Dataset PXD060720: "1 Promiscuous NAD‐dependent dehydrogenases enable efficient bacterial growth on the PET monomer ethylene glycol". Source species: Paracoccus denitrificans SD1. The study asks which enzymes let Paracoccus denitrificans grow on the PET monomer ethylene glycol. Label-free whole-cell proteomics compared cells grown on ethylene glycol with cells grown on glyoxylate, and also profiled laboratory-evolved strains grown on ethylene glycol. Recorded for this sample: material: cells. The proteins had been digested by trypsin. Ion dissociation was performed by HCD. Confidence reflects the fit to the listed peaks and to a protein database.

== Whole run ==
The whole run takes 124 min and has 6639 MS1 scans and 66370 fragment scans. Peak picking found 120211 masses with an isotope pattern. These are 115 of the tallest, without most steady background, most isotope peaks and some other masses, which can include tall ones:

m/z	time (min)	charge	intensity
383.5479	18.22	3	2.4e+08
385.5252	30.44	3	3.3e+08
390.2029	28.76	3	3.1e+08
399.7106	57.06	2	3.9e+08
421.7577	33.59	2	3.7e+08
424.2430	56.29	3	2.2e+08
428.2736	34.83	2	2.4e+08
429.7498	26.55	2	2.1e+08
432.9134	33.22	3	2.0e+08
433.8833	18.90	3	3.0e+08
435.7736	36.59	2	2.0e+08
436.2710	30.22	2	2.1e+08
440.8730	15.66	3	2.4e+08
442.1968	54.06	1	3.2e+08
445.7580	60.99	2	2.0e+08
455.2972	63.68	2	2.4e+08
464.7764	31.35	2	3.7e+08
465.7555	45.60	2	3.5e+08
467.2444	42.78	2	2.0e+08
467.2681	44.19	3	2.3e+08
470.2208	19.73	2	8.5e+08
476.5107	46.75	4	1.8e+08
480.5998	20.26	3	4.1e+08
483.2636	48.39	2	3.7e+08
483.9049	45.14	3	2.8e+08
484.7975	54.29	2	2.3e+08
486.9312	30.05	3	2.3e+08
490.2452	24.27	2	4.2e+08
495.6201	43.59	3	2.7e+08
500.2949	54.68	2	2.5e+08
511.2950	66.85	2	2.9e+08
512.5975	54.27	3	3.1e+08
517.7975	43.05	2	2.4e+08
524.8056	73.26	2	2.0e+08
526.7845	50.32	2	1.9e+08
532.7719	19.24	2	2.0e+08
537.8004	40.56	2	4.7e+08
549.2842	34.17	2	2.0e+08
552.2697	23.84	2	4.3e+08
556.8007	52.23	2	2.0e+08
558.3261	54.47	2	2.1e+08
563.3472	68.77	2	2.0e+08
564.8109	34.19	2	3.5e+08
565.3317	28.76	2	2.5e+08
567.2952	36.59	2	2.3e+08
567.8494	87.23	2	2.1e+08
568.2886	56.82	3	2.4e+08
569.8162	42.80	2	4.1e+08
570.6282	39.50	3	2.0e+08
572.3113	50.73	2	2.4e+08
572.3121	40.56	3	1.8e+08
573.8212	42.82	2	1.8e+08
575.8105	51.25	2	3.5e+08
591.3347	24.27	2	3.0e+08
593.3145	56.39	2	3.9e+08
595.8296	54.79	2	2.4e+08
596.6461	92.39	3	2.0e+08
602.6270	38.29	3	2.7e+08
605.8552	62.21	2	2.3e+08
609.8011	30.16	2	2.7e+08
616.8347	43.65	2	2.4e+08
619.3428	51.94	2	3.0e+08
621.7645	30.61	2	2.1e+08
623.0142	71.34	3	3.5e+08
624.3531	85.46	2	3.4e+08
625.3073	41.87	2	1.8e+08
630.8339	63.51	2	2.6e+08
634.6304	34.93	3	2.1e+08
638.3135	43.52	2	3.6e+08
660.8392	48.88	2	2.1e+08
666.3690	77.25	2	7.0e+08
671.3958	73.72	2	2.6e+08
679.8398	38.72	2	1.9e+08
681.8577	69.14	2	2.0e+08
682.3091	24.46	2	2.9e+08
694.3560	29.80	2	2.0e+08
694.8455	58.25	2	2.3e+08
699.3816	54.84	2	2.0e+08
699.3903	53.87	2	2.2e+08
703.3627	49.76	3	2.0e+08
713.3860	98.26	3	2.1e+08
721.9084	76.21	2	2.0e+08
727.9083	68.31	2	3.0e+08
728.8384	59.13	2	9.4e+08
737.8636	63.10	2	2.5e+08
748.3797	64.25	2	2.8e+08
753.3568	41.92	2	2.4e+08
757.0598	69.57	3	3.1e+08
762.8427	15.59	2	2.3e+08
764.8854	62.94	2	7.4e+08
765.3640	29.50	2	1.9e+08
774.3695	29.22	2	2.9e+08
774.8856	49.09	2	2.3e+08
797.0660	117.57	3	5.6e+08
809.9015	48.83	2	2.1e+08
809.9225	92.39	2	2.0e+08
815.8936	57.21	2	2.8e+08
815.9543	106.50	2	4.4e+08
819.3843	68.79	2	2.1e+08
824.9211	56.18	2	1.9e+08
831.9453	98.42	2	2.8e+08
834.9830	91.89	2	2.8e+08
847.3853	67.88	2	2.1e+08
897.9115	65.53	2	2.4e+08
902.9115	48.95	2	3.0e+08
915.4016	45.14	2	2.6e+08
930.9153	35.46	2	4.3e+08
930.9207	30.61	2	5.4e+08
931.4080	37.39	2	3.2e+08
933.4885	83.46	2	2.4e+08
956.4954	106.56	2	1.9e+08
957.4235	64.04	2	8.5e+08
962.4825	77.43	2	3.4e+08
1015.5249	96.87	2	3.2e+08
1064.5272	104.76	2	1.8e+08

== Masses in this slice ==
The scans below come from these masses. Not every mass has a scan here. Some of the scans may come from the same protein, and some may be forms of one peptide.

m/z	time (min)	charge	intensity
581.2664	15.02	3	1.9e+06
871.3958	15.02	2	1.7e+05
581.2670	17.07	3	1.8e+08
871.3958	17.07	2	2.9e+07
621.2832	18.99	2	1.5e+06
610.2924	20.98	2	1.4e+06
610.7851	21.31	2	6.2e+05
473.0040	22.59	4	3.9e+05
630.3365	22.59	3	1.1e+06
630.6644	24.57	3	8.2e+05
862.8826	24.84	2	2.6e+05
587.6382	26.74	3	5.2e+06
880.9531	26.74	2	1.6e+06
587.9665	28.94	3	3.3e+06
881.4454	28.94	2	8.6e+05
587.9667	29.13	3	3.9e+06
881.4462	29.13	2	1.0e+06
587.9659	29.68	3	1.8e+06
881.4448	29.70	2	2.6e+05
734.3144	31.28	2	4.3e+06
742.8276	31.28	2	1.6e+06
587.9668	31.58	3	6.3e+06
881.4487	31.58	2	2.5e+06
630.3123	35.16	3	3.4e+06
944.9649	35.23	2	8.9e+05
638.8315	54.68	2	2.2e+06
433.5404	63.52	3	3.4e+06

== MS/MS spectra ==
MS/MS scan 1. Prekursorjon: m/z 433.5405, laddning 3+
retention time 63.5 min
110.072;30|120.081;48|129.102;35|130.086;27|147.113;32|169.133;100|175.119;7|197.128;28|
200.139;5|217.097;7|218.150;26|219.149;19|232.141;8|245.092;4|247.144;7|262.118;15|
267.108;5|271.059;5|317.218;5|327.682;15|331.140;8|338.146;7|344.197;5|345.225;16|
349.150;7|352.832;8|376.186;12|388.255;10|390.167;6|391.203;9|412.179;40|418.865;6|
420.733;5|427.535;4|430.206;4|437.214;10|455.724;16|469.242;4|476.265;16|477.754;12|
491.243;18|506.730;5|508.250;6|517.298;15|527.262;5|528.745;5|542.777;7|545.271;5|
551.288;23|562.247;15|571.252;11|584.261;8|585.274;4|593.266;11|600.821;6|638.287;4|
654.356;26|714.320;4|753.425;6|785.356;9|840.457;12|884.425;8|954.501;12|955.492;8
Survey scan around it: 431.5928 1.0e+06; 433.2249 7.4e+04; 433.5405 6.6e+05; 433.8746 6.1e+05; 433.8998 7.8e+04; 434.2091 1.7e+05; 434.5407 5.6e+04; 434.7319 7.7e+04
First choice: LENVTIDMLGR plus a calcium ion in place of two protons (+37.947 Da), site not determined
Posterior probability: 40%
Other candidates: anything else [60%]
Labelled peaks: 476.265 [y4], 345.225 [y3], 593.266 [y10^2], 352.832 [y9^3], 232.141 [y2], 584.261 [y10-H2O^2], 175.119 [y1], 528.745 [y9^2], 427.535 [precursor-H2O^3]

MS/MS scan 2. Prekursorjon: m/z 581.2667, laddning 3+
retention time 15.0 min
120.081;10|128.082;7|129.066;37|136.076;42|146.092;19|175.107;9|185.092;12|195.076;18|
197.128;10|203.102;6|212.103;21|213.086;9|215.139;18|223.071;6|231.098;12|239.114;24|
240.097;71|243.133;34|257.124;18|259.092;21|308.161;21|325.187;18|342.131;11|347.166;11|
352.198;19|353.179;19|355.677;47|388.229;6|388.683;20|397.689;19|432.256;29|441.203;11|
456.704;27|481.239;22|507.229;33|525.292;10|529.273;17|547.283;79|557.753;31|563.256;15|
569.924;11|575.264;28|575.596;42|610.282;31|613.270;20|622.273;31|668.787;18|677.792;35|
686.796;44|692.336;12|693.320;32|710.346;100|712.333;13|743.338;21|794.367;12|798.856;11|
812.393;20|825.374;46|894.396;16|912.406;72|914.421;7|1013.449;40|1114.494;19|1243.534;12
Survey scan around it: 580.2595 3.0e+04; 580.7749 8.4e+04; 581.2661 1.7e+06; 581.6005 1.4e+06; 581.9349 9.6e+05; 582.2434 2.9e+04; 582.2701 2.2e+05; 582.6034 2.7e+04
First choice: QQIEETTSDYDREK
Posterior probability: 99%
Other candidates: n/a
Labelled peaks: 710.346 [y5], 547.283 [y4], 912.406 [y7], 240.097 [b2-NH3], 355.677 [y5^2], 825.374 [y6], 686.796 [y11^2], 136.076 [immonium Y], 575.596 [precursor-NH3^3], 1013.449 [y8], 677.792 [y11-H2O^2], 243.133 [int(IE)], 507.229 [y8^2], 693.320 [y5-NH3], 610.282 [b5-H2O], 557.753 [y9^2], 622.273 [y10^2], 432.256 [y3], 575.264 [precursor-H2O^3], 456.704 [y7^2], 239.114 [b2-H2O], 481.239 [b4-H2O], 259.092 [int(EE)], 743.338 [y12^2], 613.270 [y10-H2O^2], 1114.494 [y9], 352.198 [b3-H2O], 353.179 [b3-NH3], 215.139 [int(IE-CO)], 257.124 [b2], 529.273 [y4-H2O], 894.396 [y7-H2O], 231.098 [int(ET)], 185.092 [int(TT-H2O)], 692.336 [y5-H2O], 1243.534 [y10], 347.166 [y5-NH3^2], 798.856 [y13-NH3^2], 213.086 [int(ET-H2O)], 175.107 [int(TT-CO)], 203.102 [int(TT)]

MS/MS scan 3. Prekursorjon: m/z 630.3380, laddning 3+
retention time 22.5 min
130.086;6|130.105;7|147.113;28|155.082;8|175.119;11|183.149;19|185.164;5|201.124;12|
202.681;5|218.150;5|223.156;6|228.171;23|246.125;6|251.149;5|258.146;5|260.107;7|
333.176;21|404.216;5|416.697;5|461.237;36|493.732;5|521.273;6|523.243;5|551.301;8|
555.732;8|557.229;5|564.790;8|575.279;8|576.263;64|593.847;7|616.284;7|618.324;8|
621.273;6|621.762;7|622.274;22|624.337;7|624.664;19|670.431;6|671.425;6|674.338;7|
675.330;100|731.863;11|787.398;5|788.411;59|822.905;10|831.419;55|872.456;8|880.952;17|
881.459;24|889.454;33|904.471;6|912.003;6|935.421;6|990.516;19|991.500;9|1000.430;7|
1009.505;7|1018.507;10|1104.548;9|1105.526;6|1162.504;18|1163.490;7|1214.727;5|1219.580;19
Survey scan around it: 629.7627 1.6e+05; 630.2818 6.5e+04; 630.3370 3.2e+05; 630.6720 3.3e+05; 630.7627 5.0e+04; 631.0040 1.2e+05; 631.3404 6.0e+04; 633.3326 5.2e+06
First choice: KVSINKDNTTIVDGAGEK
Posterior probability: 99%
Other candidates: n/a
Labelled peaks: 675.330 [y7], 576.263 [y6], 788.411 [y8], 831.419 [y16^2], 461.237 [y5], 889.454 [y9], 147.113 [y1], 881.459 [y17^2 isotope], 228.171 [b2], 333.176 [y3], 1219.580 [y12], 990.516 [y10], 624.664 [precursor-NH3^3], 880.952 [y17^2], 201.124 [int(SI)], 822.905 [y16-NH3^2], 1104.548 [y11], 872.456 [y17-NH3^2], 551.301 [b10^2], 674.338 [y13^2], 624.337 [precursor-H2O^3], 130.086 [y1-NH3], 670.431 [b6], 404.216 [y4], 258.146 [y2-H2O]

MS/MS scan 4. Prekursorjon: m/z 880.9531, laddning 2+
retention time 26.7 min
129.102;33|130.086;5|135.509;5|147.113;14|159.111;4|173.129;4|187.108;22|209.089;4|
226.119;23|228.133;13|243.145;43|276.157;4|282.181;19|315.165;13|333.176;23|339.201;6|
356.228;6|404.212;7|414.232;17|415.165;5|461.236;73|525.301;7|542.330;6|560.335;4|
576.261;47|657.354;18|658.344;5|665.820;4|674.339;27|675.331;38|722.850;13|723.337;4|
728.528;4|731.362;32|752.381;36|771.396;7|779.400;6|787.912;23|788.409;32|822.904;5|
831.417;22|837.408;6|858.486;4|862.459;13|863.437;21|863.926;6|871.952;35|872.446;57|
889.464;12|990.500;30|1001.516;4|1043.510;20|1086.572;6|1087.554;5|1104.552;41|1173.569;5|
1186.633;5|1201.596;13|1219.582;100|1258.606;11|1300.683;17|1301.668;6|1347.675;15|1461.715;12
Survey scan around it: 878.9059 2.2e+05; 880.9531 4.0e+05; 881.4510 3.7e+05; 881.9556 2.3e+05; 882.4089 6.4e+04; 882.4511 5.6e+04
Against scan 3, this peptide measures about 128.10 Da lighter. Shared peaks include that scan's y7, y8, y9, y10, y11, y12, y13^2 and y16^2. Moved by the same mass: that scan's b6 to 542.330 (b5 here).
First choice: VSINKDNTTIVDGAGEK
Posterior probability: 99%
Other candidates: n/a
Labelled peaks: 1219.582 [y12], 461.236 [y5], 872.446 [b8], 576.261 [y6], 243.145 [int(NK)], 1104.552 [y11], 675.331 [y7], 871.952 [precursor-H2O^2], 129.102 [y1-H2O], 731.362 [y14^2], 788.409 [y8], 990.500 [y10], 674.339 [y13^2], 333.176 [y3], 787.912 [y15^2], 187.108 [b2], 831.417 [y16^2], 282.181 [b3-H2O], 657.354 [b6], 1300.683 [b12], 414.232 [b4], 1347.675 [y13], 147.113 [y1], 722.850 [y14-NH3^2], 228.133 [int(IN)], 315.165 [y3-H2O], 889.464 [y9], 1461.715 [y14], 771.396 [b7], 525.301 [b5-NH3], 404.212 [y4], 542.330 [b5], 779.400 [y15-NH3^2], 356.228 [int(INK)], 1086.572 [b10], 822.904 [y16-NH3^2], 130.086 [y1-NH3], 276.157 [y2], 159.111 [a2], 665.820 [y13-NH3^2]

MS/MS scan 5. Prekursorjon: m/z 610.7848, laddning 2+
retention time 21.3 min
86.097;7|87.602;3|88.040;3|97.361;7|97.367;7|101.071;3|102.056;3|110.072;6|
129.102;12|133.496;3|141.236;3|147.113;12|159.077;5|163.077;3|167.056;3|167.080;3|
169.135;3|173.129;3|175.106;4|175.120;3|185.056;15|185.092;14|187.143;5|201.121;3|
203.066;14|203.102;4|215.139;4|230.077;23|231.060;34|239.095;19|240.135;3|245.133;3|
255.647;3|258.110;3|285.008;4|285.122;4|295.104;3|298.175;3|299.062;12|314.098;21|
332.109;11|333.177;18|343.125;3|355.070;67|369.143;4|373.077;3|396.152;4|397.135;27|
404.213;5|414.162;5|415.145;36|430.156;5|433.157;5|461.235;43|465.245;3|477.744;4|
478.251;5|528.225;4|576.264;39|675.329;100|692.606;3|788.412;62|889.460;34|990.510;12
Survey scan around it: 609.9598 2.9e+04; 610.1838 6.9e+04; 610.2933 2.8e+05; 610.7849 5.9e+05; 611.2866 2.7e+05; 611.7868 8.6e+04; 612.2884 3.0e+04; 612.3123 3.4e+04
Against scan 4, this peptide measures about 540.34 Da lighter. The peaks in common include scan 4's y3, y4, y5, y6, y7, y8, y9 and y10. Moved by the same mass: that scan's b7 to 231.060 (b2 here), b8 to 332.109 (b3 here).
First choice: DN(+0.98)TTIVDGAGEK
Posterior probability: 99%
Other candidates: n/a
Labelled peaks: 675.329 [y7], 788.412 [y8], 461.235 [y5], 576.264 [y6], 415.145 [b4-H2O], 889.460 [y9], 231.060 [b2], 314.098 [b3-H2O], 333.177 [y3], 203.066 [a2], 185.092 [int(TT-H2O)], 147.113 [y1], 129.102 [y1-H2O], 990.510 [y10], 332.109 [b3], 86.097 [immonium L/I], 404.213 [y4], 433.157 [b4], 187.143 [int(TI-CO)], 215.139 [int(TI)], 175.106 [int(TT-CO)], 528.225 [b5-H2O], 203.102 [int(TT)], 88.040 [a1], 102.056 [immonium E], 258.110 [int(AGE)]

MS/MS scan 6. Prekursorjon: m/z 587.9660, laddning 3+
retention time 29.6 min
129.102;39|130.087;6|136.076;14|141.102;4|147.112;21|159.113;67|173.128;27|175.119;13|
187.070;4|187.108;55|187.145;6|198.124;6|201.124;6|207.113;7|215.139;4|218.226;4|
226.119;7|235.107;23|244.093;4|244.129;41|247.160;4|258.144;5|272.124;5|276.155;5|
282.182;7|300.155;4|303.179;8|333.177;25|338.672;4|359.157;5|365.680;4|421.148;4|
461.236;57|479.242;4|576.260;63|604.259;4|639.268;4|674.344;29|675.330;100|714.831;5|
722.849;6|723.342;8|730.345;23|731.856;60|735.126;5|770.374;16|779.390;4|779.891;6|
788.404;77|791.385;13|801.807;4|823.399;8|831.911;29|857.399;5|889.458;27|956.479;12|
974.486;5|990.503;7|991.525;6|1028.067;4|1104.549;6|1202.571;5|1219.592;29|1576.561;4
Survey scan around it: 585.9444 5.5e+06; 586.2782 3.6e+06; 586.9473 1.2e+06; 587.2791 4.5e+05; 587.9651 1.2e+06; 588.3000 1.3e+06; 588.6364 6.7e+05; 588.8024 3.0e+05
Against scan 4, this peptide measures about 0.98 Da heavier. Recurring here: that scan's y6, y7, y8, y9, y10, y11, y12 and y13^2. Moved by the same mass, divided by the ion's charge: scan 4's y14^2 to 731.856, y16^2 to 831.911.
First choice: VSIN(+0.98)KDNTTIVDGAGEK
Posterior probability: 98%
Other candidates: n/a
Labelled peaks: 675.330 [y7], 788.404 [y8], 159.113 [a2], 576.260 [y6], 731.856 [y14^2], 461.236 [y5], 187.108 [b2], 244.129 [int(N(+0.98)K)], 129.102 [y1-H2O], 674.344 [y13^2], 1219.592 [y12], 831.911 [y16^2], 173.128 [int(SI-CO)], 889.458 [y9], 333.177 [y3], 147.112 [y1], 956.479 [b9-H2O], 823.399 [y16-NH3^2], 723.342 [y14-NH3^2], 990.503 [y10], 282.182 [b3-H2O], 722.849 [y14-H2O^2], 779.891 [y15-NH3^2], 1104.549 [y11], 187.145 [int(TI-CO)], 130.087 [y1-NH3], 201.124 [int(SI)], 272.124 [int(VDG)], 258.144 [y2-H2O], 359.157 [int(N(+0.98)KD)], 1202.571 [y12-NH3], 276.155 [y2], 974.486 [b9], 779.390 [y15-H2O^2], 215.139 [int(TI)], 187.070 [int(GE)], 244.093 [int(DGA)]

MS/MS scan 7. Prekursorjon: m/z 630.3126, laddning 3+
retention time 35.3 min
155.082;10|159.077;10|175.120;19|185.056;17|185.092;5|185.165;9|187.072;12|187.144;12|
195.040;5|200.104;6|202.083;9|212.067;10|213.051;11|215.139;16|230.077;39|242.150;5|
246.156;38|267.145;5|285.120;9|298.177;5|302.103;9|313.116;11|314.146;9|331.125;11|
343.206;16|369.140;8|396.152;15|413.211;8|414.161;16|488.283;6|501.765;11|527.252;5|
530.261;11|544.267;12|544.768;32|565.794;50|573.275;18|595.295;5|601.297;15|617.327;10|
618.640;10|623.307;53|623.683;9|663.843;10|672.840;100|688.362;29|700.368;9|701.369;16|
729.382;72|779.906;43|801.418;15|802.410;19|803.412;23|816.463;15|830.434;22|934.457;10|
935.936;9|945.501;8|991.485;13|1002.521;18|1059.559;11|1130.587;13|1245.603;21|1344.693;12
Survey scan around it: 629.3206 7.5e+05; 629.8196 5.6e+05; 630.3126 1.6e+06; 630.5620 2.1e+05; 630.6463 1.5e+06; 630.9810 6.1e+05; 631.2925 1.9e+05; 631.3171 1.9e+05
First choice: DNTTIVDGAGEKAEIEAR
Posterior probability: 99%
Other candidates: n/a
Labelled peaks: 672.840 [y13^2], 729.382 [y14^2], 623.307 [y12^2], 565.794 [y11^2], 779.906 [y15^2], 230.077 [b2], 246.156 [y2], 688.362 [y6], 830.434 [y16^2], 1245.603 [y12], 175.120 [y1], 1002.521 [y9], 215.139 [int(TI)], 414.161 [b4-H2O], 816.463 [y7], 601.297 [b12^2], 1130.587 [y11], 187.144 [int(TI-CO)], 187.072 [int(GE)], 1344.693 [y13], 213.051 [b2-NH3], 331.125 [b3], 313.116 [b3-H2O], 501.765 [y9^2], 159.077 [int(GE-CO)], 663.843 [y13-H2O^2], 212.067 [b2-H2O], 617.327 [y5], 202.083 [a2], 945.501 [y8], 488.283 [y4], 527.252 [b5-H2O]

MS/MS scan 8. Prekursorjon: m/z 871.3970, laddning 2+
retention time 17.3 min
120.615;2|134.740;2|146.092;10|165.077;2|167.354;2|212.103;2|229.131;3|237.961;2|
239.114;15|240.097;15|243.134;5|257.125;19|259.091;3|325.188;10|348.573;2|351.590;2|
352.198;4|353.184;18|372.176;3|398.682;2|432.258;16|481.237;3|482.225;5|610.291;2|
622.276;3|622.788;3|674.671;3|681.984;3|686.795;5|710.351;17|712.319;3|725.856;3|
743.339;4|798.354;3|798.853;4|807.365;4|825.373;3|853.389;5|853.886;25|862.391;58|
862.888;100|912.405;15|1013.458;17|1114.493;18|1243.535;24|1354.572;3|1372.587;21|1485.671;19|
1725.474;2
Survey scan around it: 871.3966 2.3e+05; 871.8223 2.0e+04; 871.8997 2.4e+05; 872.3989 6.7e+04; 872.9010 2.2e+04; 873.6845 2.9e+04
Same neutral mass as scan 2, at another charge, but 2 min later. The peaks in common include scan 2's y6, y7, y8, y9, y10, y10^2, y11^2 and y12^2.
First choice: QQIEETTSDYDREK
Posterior probability: 99%
Other candidates: n/a
Labelled peaks: 862.888 [precursor-NH3^2], 862.391 [precursor-H2O^2], 1243.535 [y10], 1372.587 [y11], 257.125 [b2], 1485.671 [y12], 1114.493 [y9], 353.184 [b3-NH3], 710.351 [y5], 1013.458 [y8], 432.258 [y3], 912.405 [y7], 240.097 [b2-NH3], 239.114 [b2-H2O], 686.795 [y11^2], 243.134 [int(IE)], 482.225 [b4-NH3], 352.198 [b3-H2O], 798.853 [y13-NH3^2], 743.339 [y12^2], 807.365 [y13^2], 798.354 [b13^2], 481.237 [b4-H2O], 825.373 [y6], 622.276 [y10^2], 372.176 [int(IEE)], 712.319 [b6-NH3], 1354.572 [y11-H2O], 259.091 [int(EE)], 229.131 [a2], 610.291 [b5-H2O]

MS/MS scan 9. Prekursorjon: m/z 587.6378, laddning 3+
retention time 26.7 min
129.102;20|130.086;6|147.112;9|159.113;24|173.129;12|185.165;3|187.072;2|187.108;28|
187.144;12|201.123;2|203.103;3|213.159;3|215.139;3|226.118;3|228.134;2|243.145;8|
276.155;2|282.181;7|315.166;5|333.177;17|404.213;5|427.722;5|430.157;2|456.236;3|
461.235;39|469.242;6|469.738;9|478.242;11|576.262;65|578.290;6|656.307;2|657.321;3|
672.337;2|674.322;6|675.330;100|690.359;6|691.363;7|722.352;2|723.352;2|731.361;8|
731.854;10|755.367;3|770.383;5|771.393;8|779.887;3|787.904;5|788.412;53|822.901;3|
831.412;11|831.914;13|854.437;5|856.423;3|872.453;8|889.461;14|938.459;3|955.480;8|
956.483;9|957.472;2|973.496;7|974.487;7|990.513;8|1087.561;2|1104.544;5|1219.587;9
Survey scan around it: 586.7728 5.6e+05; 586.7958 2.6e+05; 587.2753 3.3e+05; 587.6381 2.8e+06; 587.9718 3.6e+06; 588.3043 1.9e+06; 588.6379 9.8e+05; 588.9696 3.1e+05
Same neutral mass as scan 4, at another charge and at about the same time. The peaks in common include scan 4's y8, y9, y10, y11, y12, y14^2, y15^2 and y16^2.
First choice: VSINKDNTTIVDGAGEK
Posterior probability: 99%
Other candidates: n/a
Labelled peaks: 675.330 [y7], 576.262 [y6], 788.412 [y8], 461.235 [y5], 187.108 [b2], 159.113 [a2], 129.102 [y1-H2O], 333.177 [y3], 889.461 [y9], 831.914 [y16^2 isotope], 187.144 [int(TI-CO)], 173.129 [int(SI-CO)], 478.242 [b9-H2O^2], 831.412 [y16^2], 147.112 [y1], 956.483 [b9-H2O isotope], 1219.587 [y12], 243.145 [int(NK)], 872.453 [b8], 731.361 [y14^2], 990.513 [y10], 771.393 [b7], 955.480 [b9-H2O], 282.181 [b3-H2O], 973.496 [b9], 130.086 [y1-NH3], 1104.544 [y11], 427.722 [b8-H2O^2], 854.437 [b8-H2O], 315.166 [y3-H2O], 404.213 [y4], 787.904 [y15^2], 657.321 [y7-H2O], 822.901 [y16-NH3^2], 203.103 [int(TT)], 185.165 [int(IV-CO)], 213.159 [int(IV)], 215.139 [int(TI)], 276.155 [y2], 201.123 [int(SI)], 228.134 [int(IN)], 187.072 [int(GE)], 722.352 [y14-H2O^2]

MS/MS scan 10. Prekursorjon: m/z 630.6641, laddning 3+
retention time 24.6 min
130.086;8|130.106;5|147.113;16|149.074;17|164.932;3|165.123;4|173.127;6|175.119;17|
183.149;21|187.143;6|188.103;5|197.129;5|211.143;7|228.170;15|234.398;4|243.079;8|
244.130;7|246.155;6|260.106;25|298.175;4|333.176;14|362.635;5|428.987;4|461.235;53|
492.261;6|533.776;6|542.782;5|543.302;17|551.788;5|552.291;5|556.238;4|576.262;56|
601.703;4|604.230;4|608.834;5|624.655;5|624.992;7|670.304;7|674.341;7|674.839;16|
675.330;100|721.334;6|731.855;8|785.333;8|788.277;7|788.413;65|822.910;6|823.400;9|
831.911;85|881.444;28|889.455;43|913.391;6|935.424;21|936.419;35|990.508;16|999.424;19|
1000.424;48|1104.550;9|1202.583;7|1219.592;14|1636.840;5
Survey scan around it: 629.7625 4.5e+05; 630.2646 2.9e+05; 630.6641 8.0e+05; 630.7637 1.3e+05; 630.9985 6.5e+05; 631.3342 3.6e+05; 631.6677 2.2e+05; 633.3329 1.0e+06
Compared with scan 3, this peptide measures about 0.98 Da heavier. The peaks in common include that scan's y5, y6, y7, y8, y9, y10, y11 and y13^2. Moved by the same mass, divided by the ion's charge: scan 3's b10^2 to 551.788, y16^2 to 831.911, y17^2 to 881.444.
First choice: KVSIN(+0.98)KDNTTIVDGAGEK
Posterior probability: 98%
Other candidates: n/a
Labelled peaks: 675.330 [y7], 831.911 [y16^2], 788.413 [y8], 576.262 [y6], 461.235 [y5], 889.455 [y9], 881.444 [y17^2], 990.508 [y10], 147.113 [y1], 228.170 [b2], 333.176 [y3], 823.400 [y16-NH3^2], 1104.550 [y11], 731.855 [y14^2], 130.086 [y1-NH3], 624.992 [precursor-NH3^3], 211.143 [b2-NH3], 674.341 [y13^2], 244.130 [int(N(+0.98)K)], 822.910 [y16-H2O^2], 492.261 [b9-H2O^2], 552.291 [b10^2 isotope], 542.782 [b10-H2O^2], 551.788 [b10^2], 624.655 [precursor-H2O^3], 298.175 [b3-NH3]

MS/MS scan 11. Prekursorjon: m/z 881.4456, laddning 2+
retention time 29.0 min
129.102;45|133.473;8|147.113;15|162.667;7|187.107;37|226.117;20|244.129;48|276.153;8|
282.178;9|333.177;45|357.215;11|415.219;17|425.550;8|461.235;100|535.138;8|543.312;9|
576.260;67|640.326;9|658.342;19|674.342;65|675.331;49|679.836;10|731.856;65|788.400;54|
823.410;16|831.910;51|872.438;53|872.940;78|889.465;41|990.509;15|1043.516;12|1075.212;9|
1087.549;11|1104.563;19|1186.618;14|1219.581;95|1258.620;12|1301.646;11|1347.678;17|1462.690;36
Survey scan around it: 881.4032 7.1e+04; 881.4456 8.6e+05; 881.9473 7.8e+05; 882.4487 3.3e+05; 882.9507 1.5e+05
Same neutral mass as scan 6, at another charge. Recurring here: scan 6's y7, y9, y10, y11, y12, y13^2, y14^2 and y16^2.
First choice: VSIN(+0.98)KDNTTIVDGAGEK
Posterior probability: 99%
Other candidates: n/a
Labelled peaks: 461.235 [y5], 1219.581 [y12], 872.940 [precursor-NH3^2], 576.260 [y6], 731.856 [y14^2], 674.342 [y13^2], 872.438 [precursor-H2O^2], 831.910 [y16^2], 675.331 [y7], 244.129 [int(N(+0.98)K)], 333.177 [y3], 129.102 [y1-H2O], 889.465 [y9], 187.107 [b2], 1462.690 [y14], 1104.563 [y11], 658.342 [b6], 1347.678 [y13], 415.219 [b4], 823.410 [y16-NH3^2], 147.113 [y1], 990.509 [y10], 1186.618 [b11], 1087.549 [b10], 1301.646 [b12], 357.215 [int(IN(+0.98)K)], 679.836 [b13^2], 640.326 [b6-H2O], 543.312 [b5], 282.178 [b3-H2O], 276.153 [y2]

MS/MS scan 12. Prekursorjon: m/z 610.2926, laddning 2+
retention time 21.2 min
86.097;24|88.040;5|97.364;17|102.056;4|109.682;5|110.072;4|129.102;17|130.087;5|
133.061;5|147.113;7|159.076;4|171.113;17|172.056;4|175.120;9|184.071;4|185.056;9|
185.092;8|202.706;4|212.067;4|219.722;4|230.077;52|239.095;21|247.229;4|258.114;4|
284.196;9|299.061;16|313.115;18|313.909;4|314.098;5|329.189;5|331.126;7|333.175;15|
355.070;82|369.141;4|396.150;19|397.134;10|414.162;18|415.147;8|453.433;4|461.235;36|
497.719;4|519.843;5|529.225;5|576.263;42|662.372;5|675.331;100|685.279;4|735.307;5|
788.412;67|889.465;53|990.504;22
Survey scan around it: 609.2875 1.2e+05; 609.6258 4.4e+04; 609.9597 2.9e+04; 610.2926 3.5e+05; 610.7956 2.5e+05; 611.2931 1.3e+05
Relative to scan 5, the neutral mass is about 0.98 Da lighter. Shared peaks include that scan's y1, y3, y5, y6, y7, y8, y9 and y10. Moved by the same mass: scan 5's b2 to 230.077, b3 to 331.126.
First choice: DNTTIVDGAGEK
Posterior probability: 99%
Other candidates: n/a
Labelled peaks: 675.331 [y7], 788.412 [y8], 889.465 [y9], 230.077 [b2], 576.263 [y6], 461.235 [y5], 86.097 [immonium L/I], 990.504 [y10], 414.162 [b4-H2O], 313.115 [b3-H2O], 129.102 [y1-H2O], 333.175 [y3], 415.147 [b4-NH3], 331.126 [b3], 147.113 [y1], 88.040 [a1], 314.098 [b3-NH3], 130.087 [y1-NH3], 212.067 [b2-H2O], 102.056 [immonium E]

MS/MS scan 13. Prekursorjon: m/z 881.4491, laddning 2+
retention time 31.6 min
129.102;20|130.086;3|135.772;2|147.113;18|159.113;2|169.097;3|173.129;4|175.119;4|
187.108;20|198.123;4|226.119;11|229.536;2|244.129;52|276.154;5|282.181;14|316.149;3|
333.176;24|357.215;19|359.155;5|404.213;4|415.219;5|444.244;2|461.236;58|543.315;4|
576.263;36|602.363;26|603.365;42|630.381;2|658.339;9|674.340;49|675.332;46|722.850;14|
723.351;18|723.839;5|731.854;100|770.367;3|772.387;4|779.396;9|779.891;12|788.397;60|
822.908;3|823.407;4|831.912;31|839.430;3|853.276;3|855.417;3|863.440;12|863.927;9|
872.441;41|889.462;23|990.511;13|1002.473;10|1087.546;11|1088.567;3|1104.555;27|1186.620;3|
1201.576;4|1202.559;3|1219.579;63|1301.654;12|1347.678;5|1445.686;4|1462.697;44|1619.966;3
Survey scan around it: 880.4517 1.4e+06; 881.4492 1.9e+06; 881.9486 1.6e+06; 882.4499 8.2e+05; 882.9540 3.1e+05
The same precursor as scan 11, but 3 min later. The peaks in common include scan 11's y10, y11, y12, y13, y13^2, y14, y14^2 and y16^2.
First choice: VSIN(+0.98)KDNTTIVDGAGEK
Posterior probability: 99%
Other candidates: n/a
Labelled peaks: 731.854 [y14^2], 1219.579 [y12], 788.397 [y15^2], 461.236 [y5], 244.129 [int(N(+0.98)K)], 674.340 [y13^2], 675.332 [y7], 1462.697 [y14], 872.441 [precursor-H2O^2], 576.263 [y6], 831.912 [y16^2], 1104.555 [y11], 333.176 [y3], 889.462 [y9], 187.108 [b2], 129.102 [y1-H2O], 357.215 [int(IN(+0.98)K)], 723.351 [y14-H2O^2 isotope], 147.113 [y1], 282.181 [b3-H2O], 722.850 [y14-H2O^2], 990.511 [y10], 1301.654 [b12], 779.891 [y15-NH3^2], 658.339 [b6], 779.396 [y15-H2O^2], 415.219 [b4], 276.154 [y2], 359.155 [int(N(+0.98)KD)], 1347.678 [y13], 823.407 [y16-NH3^2], 772.387 [b7], 1445.686 [y14-NH3], 404.213 [y4], 1201.576 [y12-H2O], 543.315 [b5], 130.086 [y1-NH3], 1186.620 [b11], 822.908 [y16-H2O^2], 169.097 [b2-H2O], 855.417 [b8-H2O], 316.149 [y3-NH3], 1202.559 [y12-NH3], 444.244 [int(SIN(+0.98)K)], 159.113 [a2]

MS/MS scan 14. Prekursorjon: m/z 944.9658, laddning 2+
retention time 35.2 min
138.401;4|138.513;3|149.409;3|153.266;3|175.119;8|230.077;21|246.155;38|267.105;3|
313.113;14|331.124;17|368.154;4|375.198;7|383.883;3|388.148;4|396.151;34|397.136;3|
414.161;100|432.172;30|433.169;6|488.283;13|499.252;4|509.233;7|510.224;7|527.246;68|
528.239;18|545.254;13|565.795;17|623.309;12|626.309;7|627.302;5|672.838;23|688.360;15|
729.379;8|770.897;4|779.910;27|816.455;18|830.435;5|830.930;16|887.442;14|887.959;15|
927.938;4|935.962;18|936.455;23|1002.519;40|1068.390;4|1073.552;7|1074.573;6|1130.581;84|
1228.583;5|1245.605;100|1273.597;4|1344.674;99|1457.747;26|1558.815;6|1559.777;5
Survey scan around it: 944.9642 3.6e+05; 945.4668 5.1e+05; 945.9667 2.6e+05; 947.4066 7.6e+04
The same neutral mass as scan 7, at another charge and at about the same time. Recurring here: that scan's y11^2, y12, y12^2, y13, y13^2, y14^2, y15^2 and y16^2.
First choice: DNTTIVDGAGEKAEIEAR
Posterior probability: 99%
Other candidates: n/a
Labelled peaks: 414.161 [b4-H2O], 1245.605 [y12], 1344.674 [y13], 1130.581 [y11], 527.246 [b5-H2O], 1002.519 [y9], 246.155 [y2], 432.172 [b4], 779.910 [y15^2], 1457.747 [y14], 936.455 [precursor-NH3^2], 672.838 [y13^2], 230.077 [b2], 816.455 [y7], 935.962 [precursor-H2O^2], 528.239 [b5-NH3], 565.795 [y11^2], 331.124 [b3], 688.360 [y6], 887.442 [y17^2], 313.113 [b3-H2O], 488.283 [y4], 545.254 [b5], 623.309 [y12^2], 175.119 [y1], 729.379 [y14^2], 1073.552 [y10], 375.198 [y3], 626.309 [b6-H2O], 1558.815 [y15], 1228.583 [y12-NH3], 627.302 [b6-NH3], 830.435 [y16^2], 770.897 [y15-H2O^2]

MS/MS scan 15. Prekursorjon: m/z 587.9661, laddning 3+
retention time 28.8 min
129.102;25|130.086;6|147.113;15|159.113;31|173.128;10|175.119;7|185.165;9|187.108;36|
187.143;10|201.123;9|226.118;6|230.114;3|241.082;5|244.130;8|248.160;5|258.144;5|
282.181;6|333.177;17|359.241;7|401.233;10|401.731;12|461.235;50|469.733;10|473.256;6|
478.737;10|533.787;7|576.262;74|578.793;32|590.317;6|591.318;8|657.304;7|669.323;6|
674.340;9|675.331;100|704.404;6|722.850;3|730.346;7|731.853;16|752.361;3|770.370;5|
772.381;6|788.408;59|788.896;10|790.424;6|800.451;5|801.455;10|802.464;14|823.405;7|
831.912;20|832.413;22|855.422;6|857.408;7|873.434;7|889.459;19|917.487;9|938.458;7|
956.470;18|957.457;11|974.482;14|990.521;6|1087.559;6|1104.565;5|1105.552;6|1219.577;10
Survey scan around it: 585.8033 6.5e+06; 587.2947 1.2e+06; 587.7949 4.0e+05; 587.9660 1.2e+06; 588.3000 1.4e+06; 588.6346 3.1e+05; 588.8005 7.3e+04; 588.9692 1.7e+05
The same neutral mass as scan 11, at another charge and at about the same time. The peaks in common include that scan's y7, y9, y10, y11, y12, y13^2, y14^2 and y16^2.
First choice: VSIN(+0.98)KDNTTIVDGAGEK
Posterior probability: 98%
Other candidates: n/a
Labelled peaks: 675.331 [y7], 576.262 [y6], 788.408 [y8], 461.235 [y5], 187.108 [b2], 159.113 [a2], 129.102 [y1-H2O], 832.413 [y16^2 isotope], 831.912 [y16^2], 889.459 [y9], 956.470 [b9-H2O], 333.177 [y3], 731.853 [y14^2], 147.113 [y1], 974.482 [b9], 957.457 [b9-NH3], 478.737 [b9-H2O^2], 1219.577 [y12], 173.128 [int(SI-CO)], 201.123 [int(SI)], 674.340 [y13^2], 244.130 [int(N(+0.98)K)], 823.405 [y16-NH3^2], 873.434 [b8], 990.521 [y10], 130.086 [y1-NH3], 772.381 [b7], 1087.559 [b10], 282.181 [b3-H2O], 855.422 [b8-H2O], 1104.565 [y11], 258.144 [y2-H2O], 722.850 [y14-H2O^2]

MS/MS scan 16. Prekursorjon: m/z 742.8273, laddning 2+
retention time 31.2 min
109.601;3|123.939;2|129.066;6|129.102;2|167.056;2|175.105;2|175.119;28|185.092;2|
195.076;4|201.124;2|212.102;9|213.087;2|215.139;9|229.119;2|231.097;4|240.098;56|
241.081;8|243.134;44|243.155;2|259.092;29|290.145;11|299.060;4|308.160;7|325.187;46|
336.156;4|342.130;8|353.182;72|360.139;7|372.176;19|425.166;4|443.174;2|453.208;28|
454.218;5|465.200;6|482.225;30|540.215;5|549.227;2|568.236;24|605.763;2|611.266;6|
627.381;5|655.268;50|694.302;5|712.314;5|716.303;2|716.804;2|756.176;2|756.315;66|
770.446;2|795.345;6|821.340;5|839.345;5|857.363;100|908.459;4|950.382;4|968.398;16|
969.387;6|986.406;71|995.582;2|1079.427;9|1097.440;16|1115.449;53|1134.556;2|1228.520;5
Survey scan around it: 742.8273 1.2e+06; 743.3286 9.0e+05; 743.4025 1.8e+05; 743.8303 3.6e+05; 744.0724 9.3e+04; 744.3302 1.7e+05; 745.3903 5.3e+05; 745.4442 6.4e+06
Against scan 2, this peptide measures about 257.14 Da lighter. Shifted by that mass: that scan's y3 to 175.119 (y1 here), y4 to 290.145 (y2 here), y5 to 453.208 (y3 here), y6 to 568.236 (y4 here), y7 to 655.268 (y5 here).
First choice: QQIEETTSDYDR
Posterior probability: 99%
Other candidates: n/a
Labelled peaks: 857.363 [y7], 353.182 [b3-NH3], 986.406 [y8], 756.315 [y6], 240.098 [b2-NH3], 1115.449 [y9], 655.268 [y5], 243.134 [int(IE)], 482.225 [b4-NH3], 259.092 [int(EE)], 175.119 [y1], 453.208 [y3], 568.236 [y4], 372.176 [int(IEE)], 1097.440 [y9-H2O], 968.398 [y8-H2O], 290.145 [y2], 215.139 [int(IE-CO)], 241.081 [int(EE-H2O)], 342.130 [int(EET-H2O)], 360.139 [int(EET)], 611.266 [b5-NH3], 969.387 [y8-NH3], 839.345 [y7-H2O], 712.314 [b6-NH3], 231.097 [int(ET)], 213.087 [int(ET-H2O)], 605.763 [y10-H2O^2], 549.227 [y9-H2O^2]

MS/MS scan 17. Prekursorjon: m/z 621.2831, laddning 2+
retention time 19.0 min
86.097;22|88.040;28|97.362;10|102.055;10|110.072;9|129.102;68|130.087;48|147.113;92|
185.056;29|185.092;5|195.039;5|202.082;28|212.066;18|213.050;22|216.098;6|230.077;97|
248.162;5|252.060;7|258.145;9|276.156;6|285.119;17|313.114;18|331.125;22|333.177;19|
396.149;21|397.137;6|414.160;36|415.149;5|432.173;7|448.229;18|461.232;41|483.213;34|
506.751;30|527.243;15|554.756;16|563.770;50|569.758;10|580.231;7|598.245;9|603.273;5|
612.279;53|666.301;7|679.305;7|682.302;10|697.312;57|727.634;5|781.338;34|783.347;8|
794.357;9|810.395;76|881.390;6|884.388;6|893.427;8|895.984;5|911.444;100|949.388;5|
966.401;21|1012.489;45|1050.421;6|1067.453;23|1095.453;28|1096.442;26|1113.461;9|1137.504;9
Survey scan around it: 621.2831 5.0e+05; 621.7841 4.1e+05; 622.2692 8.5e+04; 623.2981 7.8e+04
Compared with scan 12, the neutral mass is about 21.98 Da heavier. Shared peaks include that scan's b2, b3, y1, y3 and y5. Moved by the same mass: that scan's y6 to 598.245, y7 to 697.312, y8 to 810.395, y9 to 911.444, y10 to 1012.489.
First choice: DNTTIVDGAGEK, carrying a sodium ion in place of a proton (+21.982 Da) at an undetermined site
Posterior probability: 90%
Other candidates: n/a
Labelled peaks: 911.444 [y9], 230.077 [b2], 147.113 [y1], 810.395 [y8], 129.102 [y1-H2O], 697.312 [y7], 612.279 [precursor-H2O^2], 563.770 [y11^2], 130.087 [y1-NH3], 1012.489 [y10], 461.232 [y5], 414.160 [b4-H2O], 781.338 [b7], 506.751 [y10^2], 88.040 [a1], 1095.453 [b11], 202.082 [a2], 86.097 [immonium L/I], 213.050 [b2-NH3], 331.125 [b3], 966.401 [b10], 333.177 [y3], 313.114 [b3-H2O], 212.066 [b2-H2O], 554.756 [y11-H2O^2], 527.243 [b5-H2O], 102.055 [immonium E], 258.145 [y2-H2O], 598.245 [y6], 893.427 [y9-H2O], 679.305 [y7-H2O], 432.173 [b4], 580.231 [y6-H2O], 276.156 [y2], 216.098 [int(NT)], 195.039 [int(D(+21.98)G)], 415.149 [b4-NH3], 949.388 [b10-NH3]

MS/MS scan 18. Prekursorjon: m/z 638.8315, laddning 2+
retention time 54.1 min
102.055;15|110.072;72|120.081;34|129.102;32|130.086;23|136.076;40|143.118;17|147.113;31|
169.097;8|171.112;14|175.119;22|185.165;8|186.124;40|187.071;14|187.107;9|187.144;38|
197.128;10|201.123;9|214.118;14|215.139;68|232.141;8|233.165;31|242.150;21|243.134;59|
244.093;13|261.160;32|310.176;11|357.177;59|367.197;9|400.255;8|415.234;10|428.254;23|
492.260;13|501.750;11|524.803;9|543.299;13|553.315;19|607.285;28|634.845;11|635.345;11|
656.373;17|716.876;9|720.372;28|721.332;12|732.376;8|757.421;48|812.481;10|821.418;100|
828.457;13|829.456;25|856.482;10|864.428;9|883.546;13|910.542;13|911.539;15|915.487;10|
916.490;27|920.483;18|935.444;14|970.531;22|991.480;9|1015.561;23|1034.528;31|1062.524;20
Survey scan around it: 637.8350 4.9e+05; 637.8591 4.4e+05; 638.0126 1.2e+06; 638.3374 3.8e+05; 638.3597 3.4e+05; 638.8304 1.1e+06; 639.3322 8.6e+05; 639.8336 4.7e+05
First choice: LENVTIDM(+15.99)LGR
Posterior probability: 99%
Other candidates: n/a
Labelled peaks: 821.418 [y7], 215.139 [a2], 357.177 [b3], 243.134 [b2], 757.421 [y7-CH4SO], 1034.528 [y9], 720.372 [y6], 607.285 [y5], 970.531 [y9-CH4SO], 175.119 [y1], 920.483 [y8], 656.373 [y6-CH4SO], 102.055 [immonium E], 492.260 [y4], 232.141 [y2]

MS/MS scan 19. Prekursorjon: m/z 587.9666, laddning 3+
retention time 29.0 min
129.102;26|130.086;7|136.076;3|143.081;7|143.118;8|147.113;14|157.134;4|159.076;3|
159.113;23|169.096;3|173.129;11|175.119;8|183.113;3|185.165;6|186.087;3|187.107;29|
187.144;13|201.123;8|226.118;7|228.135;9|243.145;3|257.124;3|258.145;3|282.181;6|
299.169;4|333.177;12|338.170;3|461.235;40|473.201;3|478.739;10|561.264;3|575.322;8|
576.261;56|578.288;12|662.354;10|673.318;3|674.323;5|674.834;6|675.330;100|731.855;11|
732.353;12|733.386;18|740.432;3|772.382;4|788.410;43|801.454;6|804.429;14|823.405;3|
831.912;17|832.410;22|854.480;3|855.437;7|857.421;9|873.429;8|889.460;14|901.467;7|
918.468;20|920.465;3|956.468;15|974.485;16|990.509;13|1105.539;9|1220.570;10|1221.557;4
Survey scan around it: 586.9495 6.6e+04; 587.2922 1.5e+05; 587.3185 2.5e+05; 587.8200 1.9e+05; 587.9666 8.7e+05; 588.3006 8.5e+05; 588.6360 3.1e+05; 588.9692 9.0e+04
The same neutral mass as scan 11, in a different charge state and at about the same time. A modification may sit on another residue here, which would move the fragments between the two sites. Recurring here: scan 11's y3, y5, y6, y7, y9, y10, y14^2 and y16^2.
First choice: VSINKDN(+0.98)TTIVDGAGEK
Posterior probability: 99%
Other candidates: n/a
Labelled peaks: 675.330 [y7], 576.261 [y6], 788.410 [y8], 461.235 [y5], 187.107 [b2], 129.102 [y1-H2O], 159.113 [a2], 832.410 [y16^2 isotope], 831.912 [y16^2], 974.485 [b9], 956.468 [b9-H2O], 147.113 [y1], 889.460 [y9], 990.509 [y10], 333.177 [y3], 732.353 [y14^2 isotope], 731.855 [y14^2], 173.129 [int(SI-CO)], 478.739 [b9-H2O^2], 1220.570 [y12], 228.135 [int(IN)], 1105.539 [y11], 873.429 [b8], 201.123 [int(SI)], 130.086 [y1-NH3], 674.834 [y13^2], 282.181 [b3-H2O], 772.382 [b7], 338.170 [y7^2], 243.145 [int(NK)], 473.201 [int(NKDN(+0.98))], 258.145 [y2-H2O], 183.113 [int(SI-H2O)], 169.096 [b2-H2O], 186.087 [int(GAG)], 823.405 [y16-NH3^2]

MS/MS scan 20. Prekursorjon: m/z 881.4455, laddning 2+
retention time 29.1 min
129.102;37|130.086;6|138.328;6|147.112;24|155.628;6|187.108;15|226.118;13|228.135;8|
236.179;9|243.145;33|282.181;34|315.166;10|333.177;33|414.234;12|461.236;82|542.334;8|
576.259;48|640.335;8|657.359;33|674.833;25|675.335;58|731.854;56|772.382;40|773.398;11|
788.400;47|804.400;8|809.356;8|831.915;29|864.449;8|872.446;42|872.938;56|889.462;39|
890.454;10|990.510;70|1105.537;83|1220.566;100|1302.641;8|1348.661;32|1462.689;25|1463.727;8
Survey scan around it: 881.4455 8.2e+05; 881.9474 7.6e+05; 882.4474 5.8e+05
The same neutral mass as scan 15, in a different charge state and at about the same time. A modification may sit on another residue here, which would move the fragments between the two sites. Recurring here: that scan's y3, y5, y6, y7, y9, y10, y14^2 and y16^2.
First choice: VSINKDN(+0.98)TTIVDGAGEK
Posterior probability: 99%
Other candidates: n/a
Labelled peaks: 1220.566 [y12], 1105.537 [y11], 461.236 [y5], 990.510 [y10], 675.335 [y7], 731.854 [y14^2], 872.938 [precursor-NH3^2], 576.259 [y6], 872.446 [precursor-H2O^2], 772.382 [b7], 889.462 [y9], 129.102 [y1-H2O], 282.181 [b3-H2O], 243.145 [int(NK)], 333.177 [y3], 657.359 [b6], 1348.661 [y13], 831.915 [y16^2], 1462.689 [y14], 674.833 [y13^2], 147.112 [y1], 187.108 [b2], 414.234 [b4], 315.166 [y3-H2O], 542.334 [b5], 640.335 [b6-NH3], 228.135 [int(IN)], 130.086 [y1-NH3]

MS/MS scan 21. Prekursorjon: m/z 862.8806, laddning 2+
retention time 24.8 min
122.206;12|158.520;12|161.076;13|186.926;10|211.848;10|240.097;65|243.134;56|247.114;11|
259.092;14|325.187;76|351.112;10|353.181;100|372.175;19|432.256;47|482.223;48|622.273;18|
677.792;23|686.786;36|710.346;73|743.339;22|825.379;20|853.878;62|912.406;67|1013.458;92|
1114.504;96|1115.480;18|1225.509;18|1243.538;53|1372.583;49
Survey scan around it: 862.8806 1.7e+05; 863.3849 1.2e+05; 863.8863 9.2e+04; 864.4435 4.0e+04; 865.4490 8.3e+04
Compared with scan 2, this peptide measures about 17.03 Da lighter. Shared peaks include that scan's y6, y7, y8, y9, y10, y10^2, y11^2 and y12^2. Shifted by that mass: scan 2's b2 to 240.097.
First choice: (-17.03)-QQIEETTSDYDREK
Posterior probability: 99%
Other candidates: n/a
Labelled peaks: 353.181 [b3], 1114.504 [y9], 1013.458 [y8], 325.187 [a3], 710.346 [y5], 912.406 [y7], 240.097 [b2], 853.878 [precursor-H2O^2], 243.134 [int(IE)], 1243.538 [y10], 1372.583 [y11], 482.223 [b4], 432.256 [y3], 686.786 [y11^2], 677.792 [y11-H2O^2], 743.339 [y12^2], 825.379 [y6], 372.175 [int(IEE)], 622.273 [y10^2], 259.092 [int(EE)]

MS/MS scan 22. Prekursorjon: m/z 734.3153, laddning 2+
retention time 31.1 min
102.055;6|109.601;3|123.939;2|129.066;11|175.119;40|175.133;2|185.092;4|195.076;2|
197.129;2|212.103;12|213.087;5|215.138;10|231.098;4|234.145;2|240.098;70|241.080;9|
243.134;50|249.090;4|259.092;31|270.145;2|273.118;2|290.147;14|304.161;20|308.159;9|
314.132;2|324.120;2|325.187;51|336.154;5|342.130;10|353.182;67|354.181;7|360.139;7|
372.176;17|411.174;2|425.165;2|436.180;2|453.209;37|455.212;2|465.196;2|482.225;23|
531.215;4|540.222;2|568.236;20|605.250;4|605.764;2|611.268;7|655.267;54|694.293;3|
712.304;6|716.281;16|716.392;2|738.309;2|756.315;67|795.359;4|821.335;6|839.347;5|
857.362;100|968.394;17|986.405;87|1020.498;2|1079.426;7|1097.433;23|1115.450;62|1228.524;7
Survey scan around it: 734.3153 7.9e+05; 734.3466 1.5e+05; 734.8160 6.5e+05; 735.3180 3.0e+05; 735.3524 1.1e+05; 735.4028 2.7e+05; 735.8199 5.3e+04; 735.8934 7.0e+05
Relative to scan 16, the neutral mass is about 17.02 Da lighter. Recurring here: that scan's y2, y3, y4, y5, y6, y7, y8 and y9.
First choice: (-17.03)-QQIEETTSDYDR
Posterior probability: 99%
Other candidates: n/a
Labelled peaks: 857.362 [y7], 986.405 [y8], 240.098 [b2], 353.182 [b3], 756.315 [y6], 1115.450 [y9], 655.267 [y5], 325.187 [a3], 243.134 [int(IE)], 175.119 [y1], 453.209 [y3], 259.092 [int(EE)], 482.225 [b4], 1097.433 [y9-H2O], 568.236 [y4], 372.176 [int(IEE)], 968.394 [y8-H2O], 290.147 [y2], 212.103 [a2], 215.138 [int(IE-CO)], 342.130 [int(EET-H2O)], 241.080 [int(EE-H2O)], 611.268 [b5], 360.139 [int(EET)], 1228.524 [y10], 102.055 [immonium E], 336.154 [b3-NH3], 839.347 [y7-H2O], 213.087 [int(ET-H2O)], 231.098 [int(ET)], 436.180 [y3-NH3], 465.196 [b4-NH3], 605.764 [y10-H2O^2], 273.118 [y2-NH3], 738.309 [y6-H2O]

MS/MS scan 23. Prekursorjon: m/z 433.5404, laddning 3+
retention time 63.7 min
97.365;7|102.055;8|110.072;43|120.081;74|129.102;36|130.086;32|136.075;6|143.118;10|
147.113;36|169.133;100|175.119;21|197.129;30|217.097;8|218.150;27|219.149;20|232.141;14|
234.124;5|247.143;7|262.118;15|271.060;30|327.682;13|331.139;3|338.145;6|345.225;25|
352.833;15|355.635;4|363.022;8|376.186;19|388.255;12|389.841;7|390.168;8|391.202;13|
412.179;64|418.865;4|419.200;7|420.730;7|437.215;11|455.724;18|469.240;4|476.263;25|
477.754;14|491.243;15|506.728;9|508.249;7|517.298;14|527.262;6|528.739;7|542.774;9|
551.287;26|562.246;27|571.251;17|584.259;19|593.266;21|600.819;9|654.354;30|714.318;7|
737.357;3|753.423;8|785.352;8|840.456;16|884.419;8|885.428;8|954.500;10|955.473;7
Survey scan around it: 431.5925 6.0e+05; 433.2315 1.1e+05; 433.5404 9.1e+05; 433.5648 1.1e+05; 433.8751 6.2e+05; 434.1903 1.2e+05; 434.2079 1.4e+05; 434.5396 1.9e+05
First choice: LENVTIDMLGR + a calcium ion in place of two protons (+37.947 Da) (site open)
Posterior probability: 40%
Other candidates: anything else [60%]
Labelled peaks: 345.225 [y3], 476.263 [y4], 593.266 [y10^2], 175.119 [y1], 584.259 [y10-H2O^2], 352.833 [y9^3], 232.141 [y2], 102.055 [immonium E], 528.739 [y9^2]

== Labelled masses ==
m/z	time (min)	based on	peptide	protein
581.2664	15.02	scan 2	QQIEETTSDYDREK	groEL1
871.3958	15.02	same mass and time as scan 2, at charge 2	QQIEETTSDYDREK	groEL1
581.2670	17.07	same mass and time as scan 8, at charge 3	QQIEETTSDYDREK	groEL1
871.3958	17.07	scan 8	QQIEETTSDYDREK	groEL1
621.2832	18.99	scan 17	DNTTIVDGAGEK + a sodium ion in place of a proton (+21.982 Da) (site open)	groEL1
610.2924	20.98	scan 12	DNTTIVDGAGEK	groEL1
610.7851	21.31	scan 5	DN(+0.98)TTIVDGAGEK	groEL1
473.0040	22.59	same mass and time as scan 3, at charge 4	KVSINKDNTTIVDGAGEK	groEL1
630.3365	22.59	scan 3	KVSINKDNTTIVDGAGEK	groEL1
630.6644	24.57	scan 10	KVSIN(+0.98)KDNTTIVDGAGEK	groEL1
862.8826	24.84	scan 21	(-17.03)-QQIEETTSDYDREK	groEL1
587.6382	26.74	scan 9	VSINKDNTTIVDGAGEK	groEL1
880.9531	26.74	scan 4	VSINKDNTTIVDGAGEK	groEL1
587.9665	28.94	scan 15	VSIN(+0.98)KDNTTIVDGAGEK	groEL1
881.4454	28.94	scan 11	VSIN(+0.98)KDNTTIVDGAGEK	groEL1
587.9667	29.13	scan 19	VSINKDN(+0.98)TTIVDGAGEK	groEL1
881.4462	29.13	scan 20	VSINKDN(+0.98)TTIVDGAGEK	groEL1
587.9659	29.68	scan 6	VSIN(+0.98)KDNTTIVDGAGEK	groEL1
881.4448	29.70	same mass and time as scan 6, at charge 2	VSIN(+0.98)KDNTTIVDGAGEK	groEL1
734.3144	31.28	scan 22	(-17.03)-QQIEETTSDYDR	groEL1
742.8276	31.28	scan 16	QQIEETTSDYDR	groEL1
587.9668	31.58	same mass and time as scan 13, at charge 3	VSIN(+0.98)KDNTTIVDGAGEK	groEL1
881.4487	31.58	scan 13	VSIN(+0.98)KDNTTIVDGAGEK	groEL1
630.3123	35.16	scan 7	DNTTIVDGAGEKAEIEAR	groEL1
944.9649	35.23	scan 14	DNTTIVDGAGEKAEIEAR	groEL1
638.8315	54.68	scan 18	LENVTIDM(+15.99)LGR	groEL1
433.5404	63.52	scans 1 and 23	LENVTIDMLGR, carrying a calcium ion in place of two protons (+37.947 Da) at an undetermined site (only a guess)	groEL1, if the peptide is right

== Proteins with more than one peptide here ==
- Scans 2, 3, 4, 5, 6, 7, 8, 9, 10, 11, 12, 13, 14, 15, 16, 17, 18, 19, 20, 21 and 22: 7 peptides of Chaperonin GroEL (groEL1, A1B877). These scans cover residues 309-319, 322-345 and 351-364 of its 545 residues. Scans 1 and 23 may belong here too.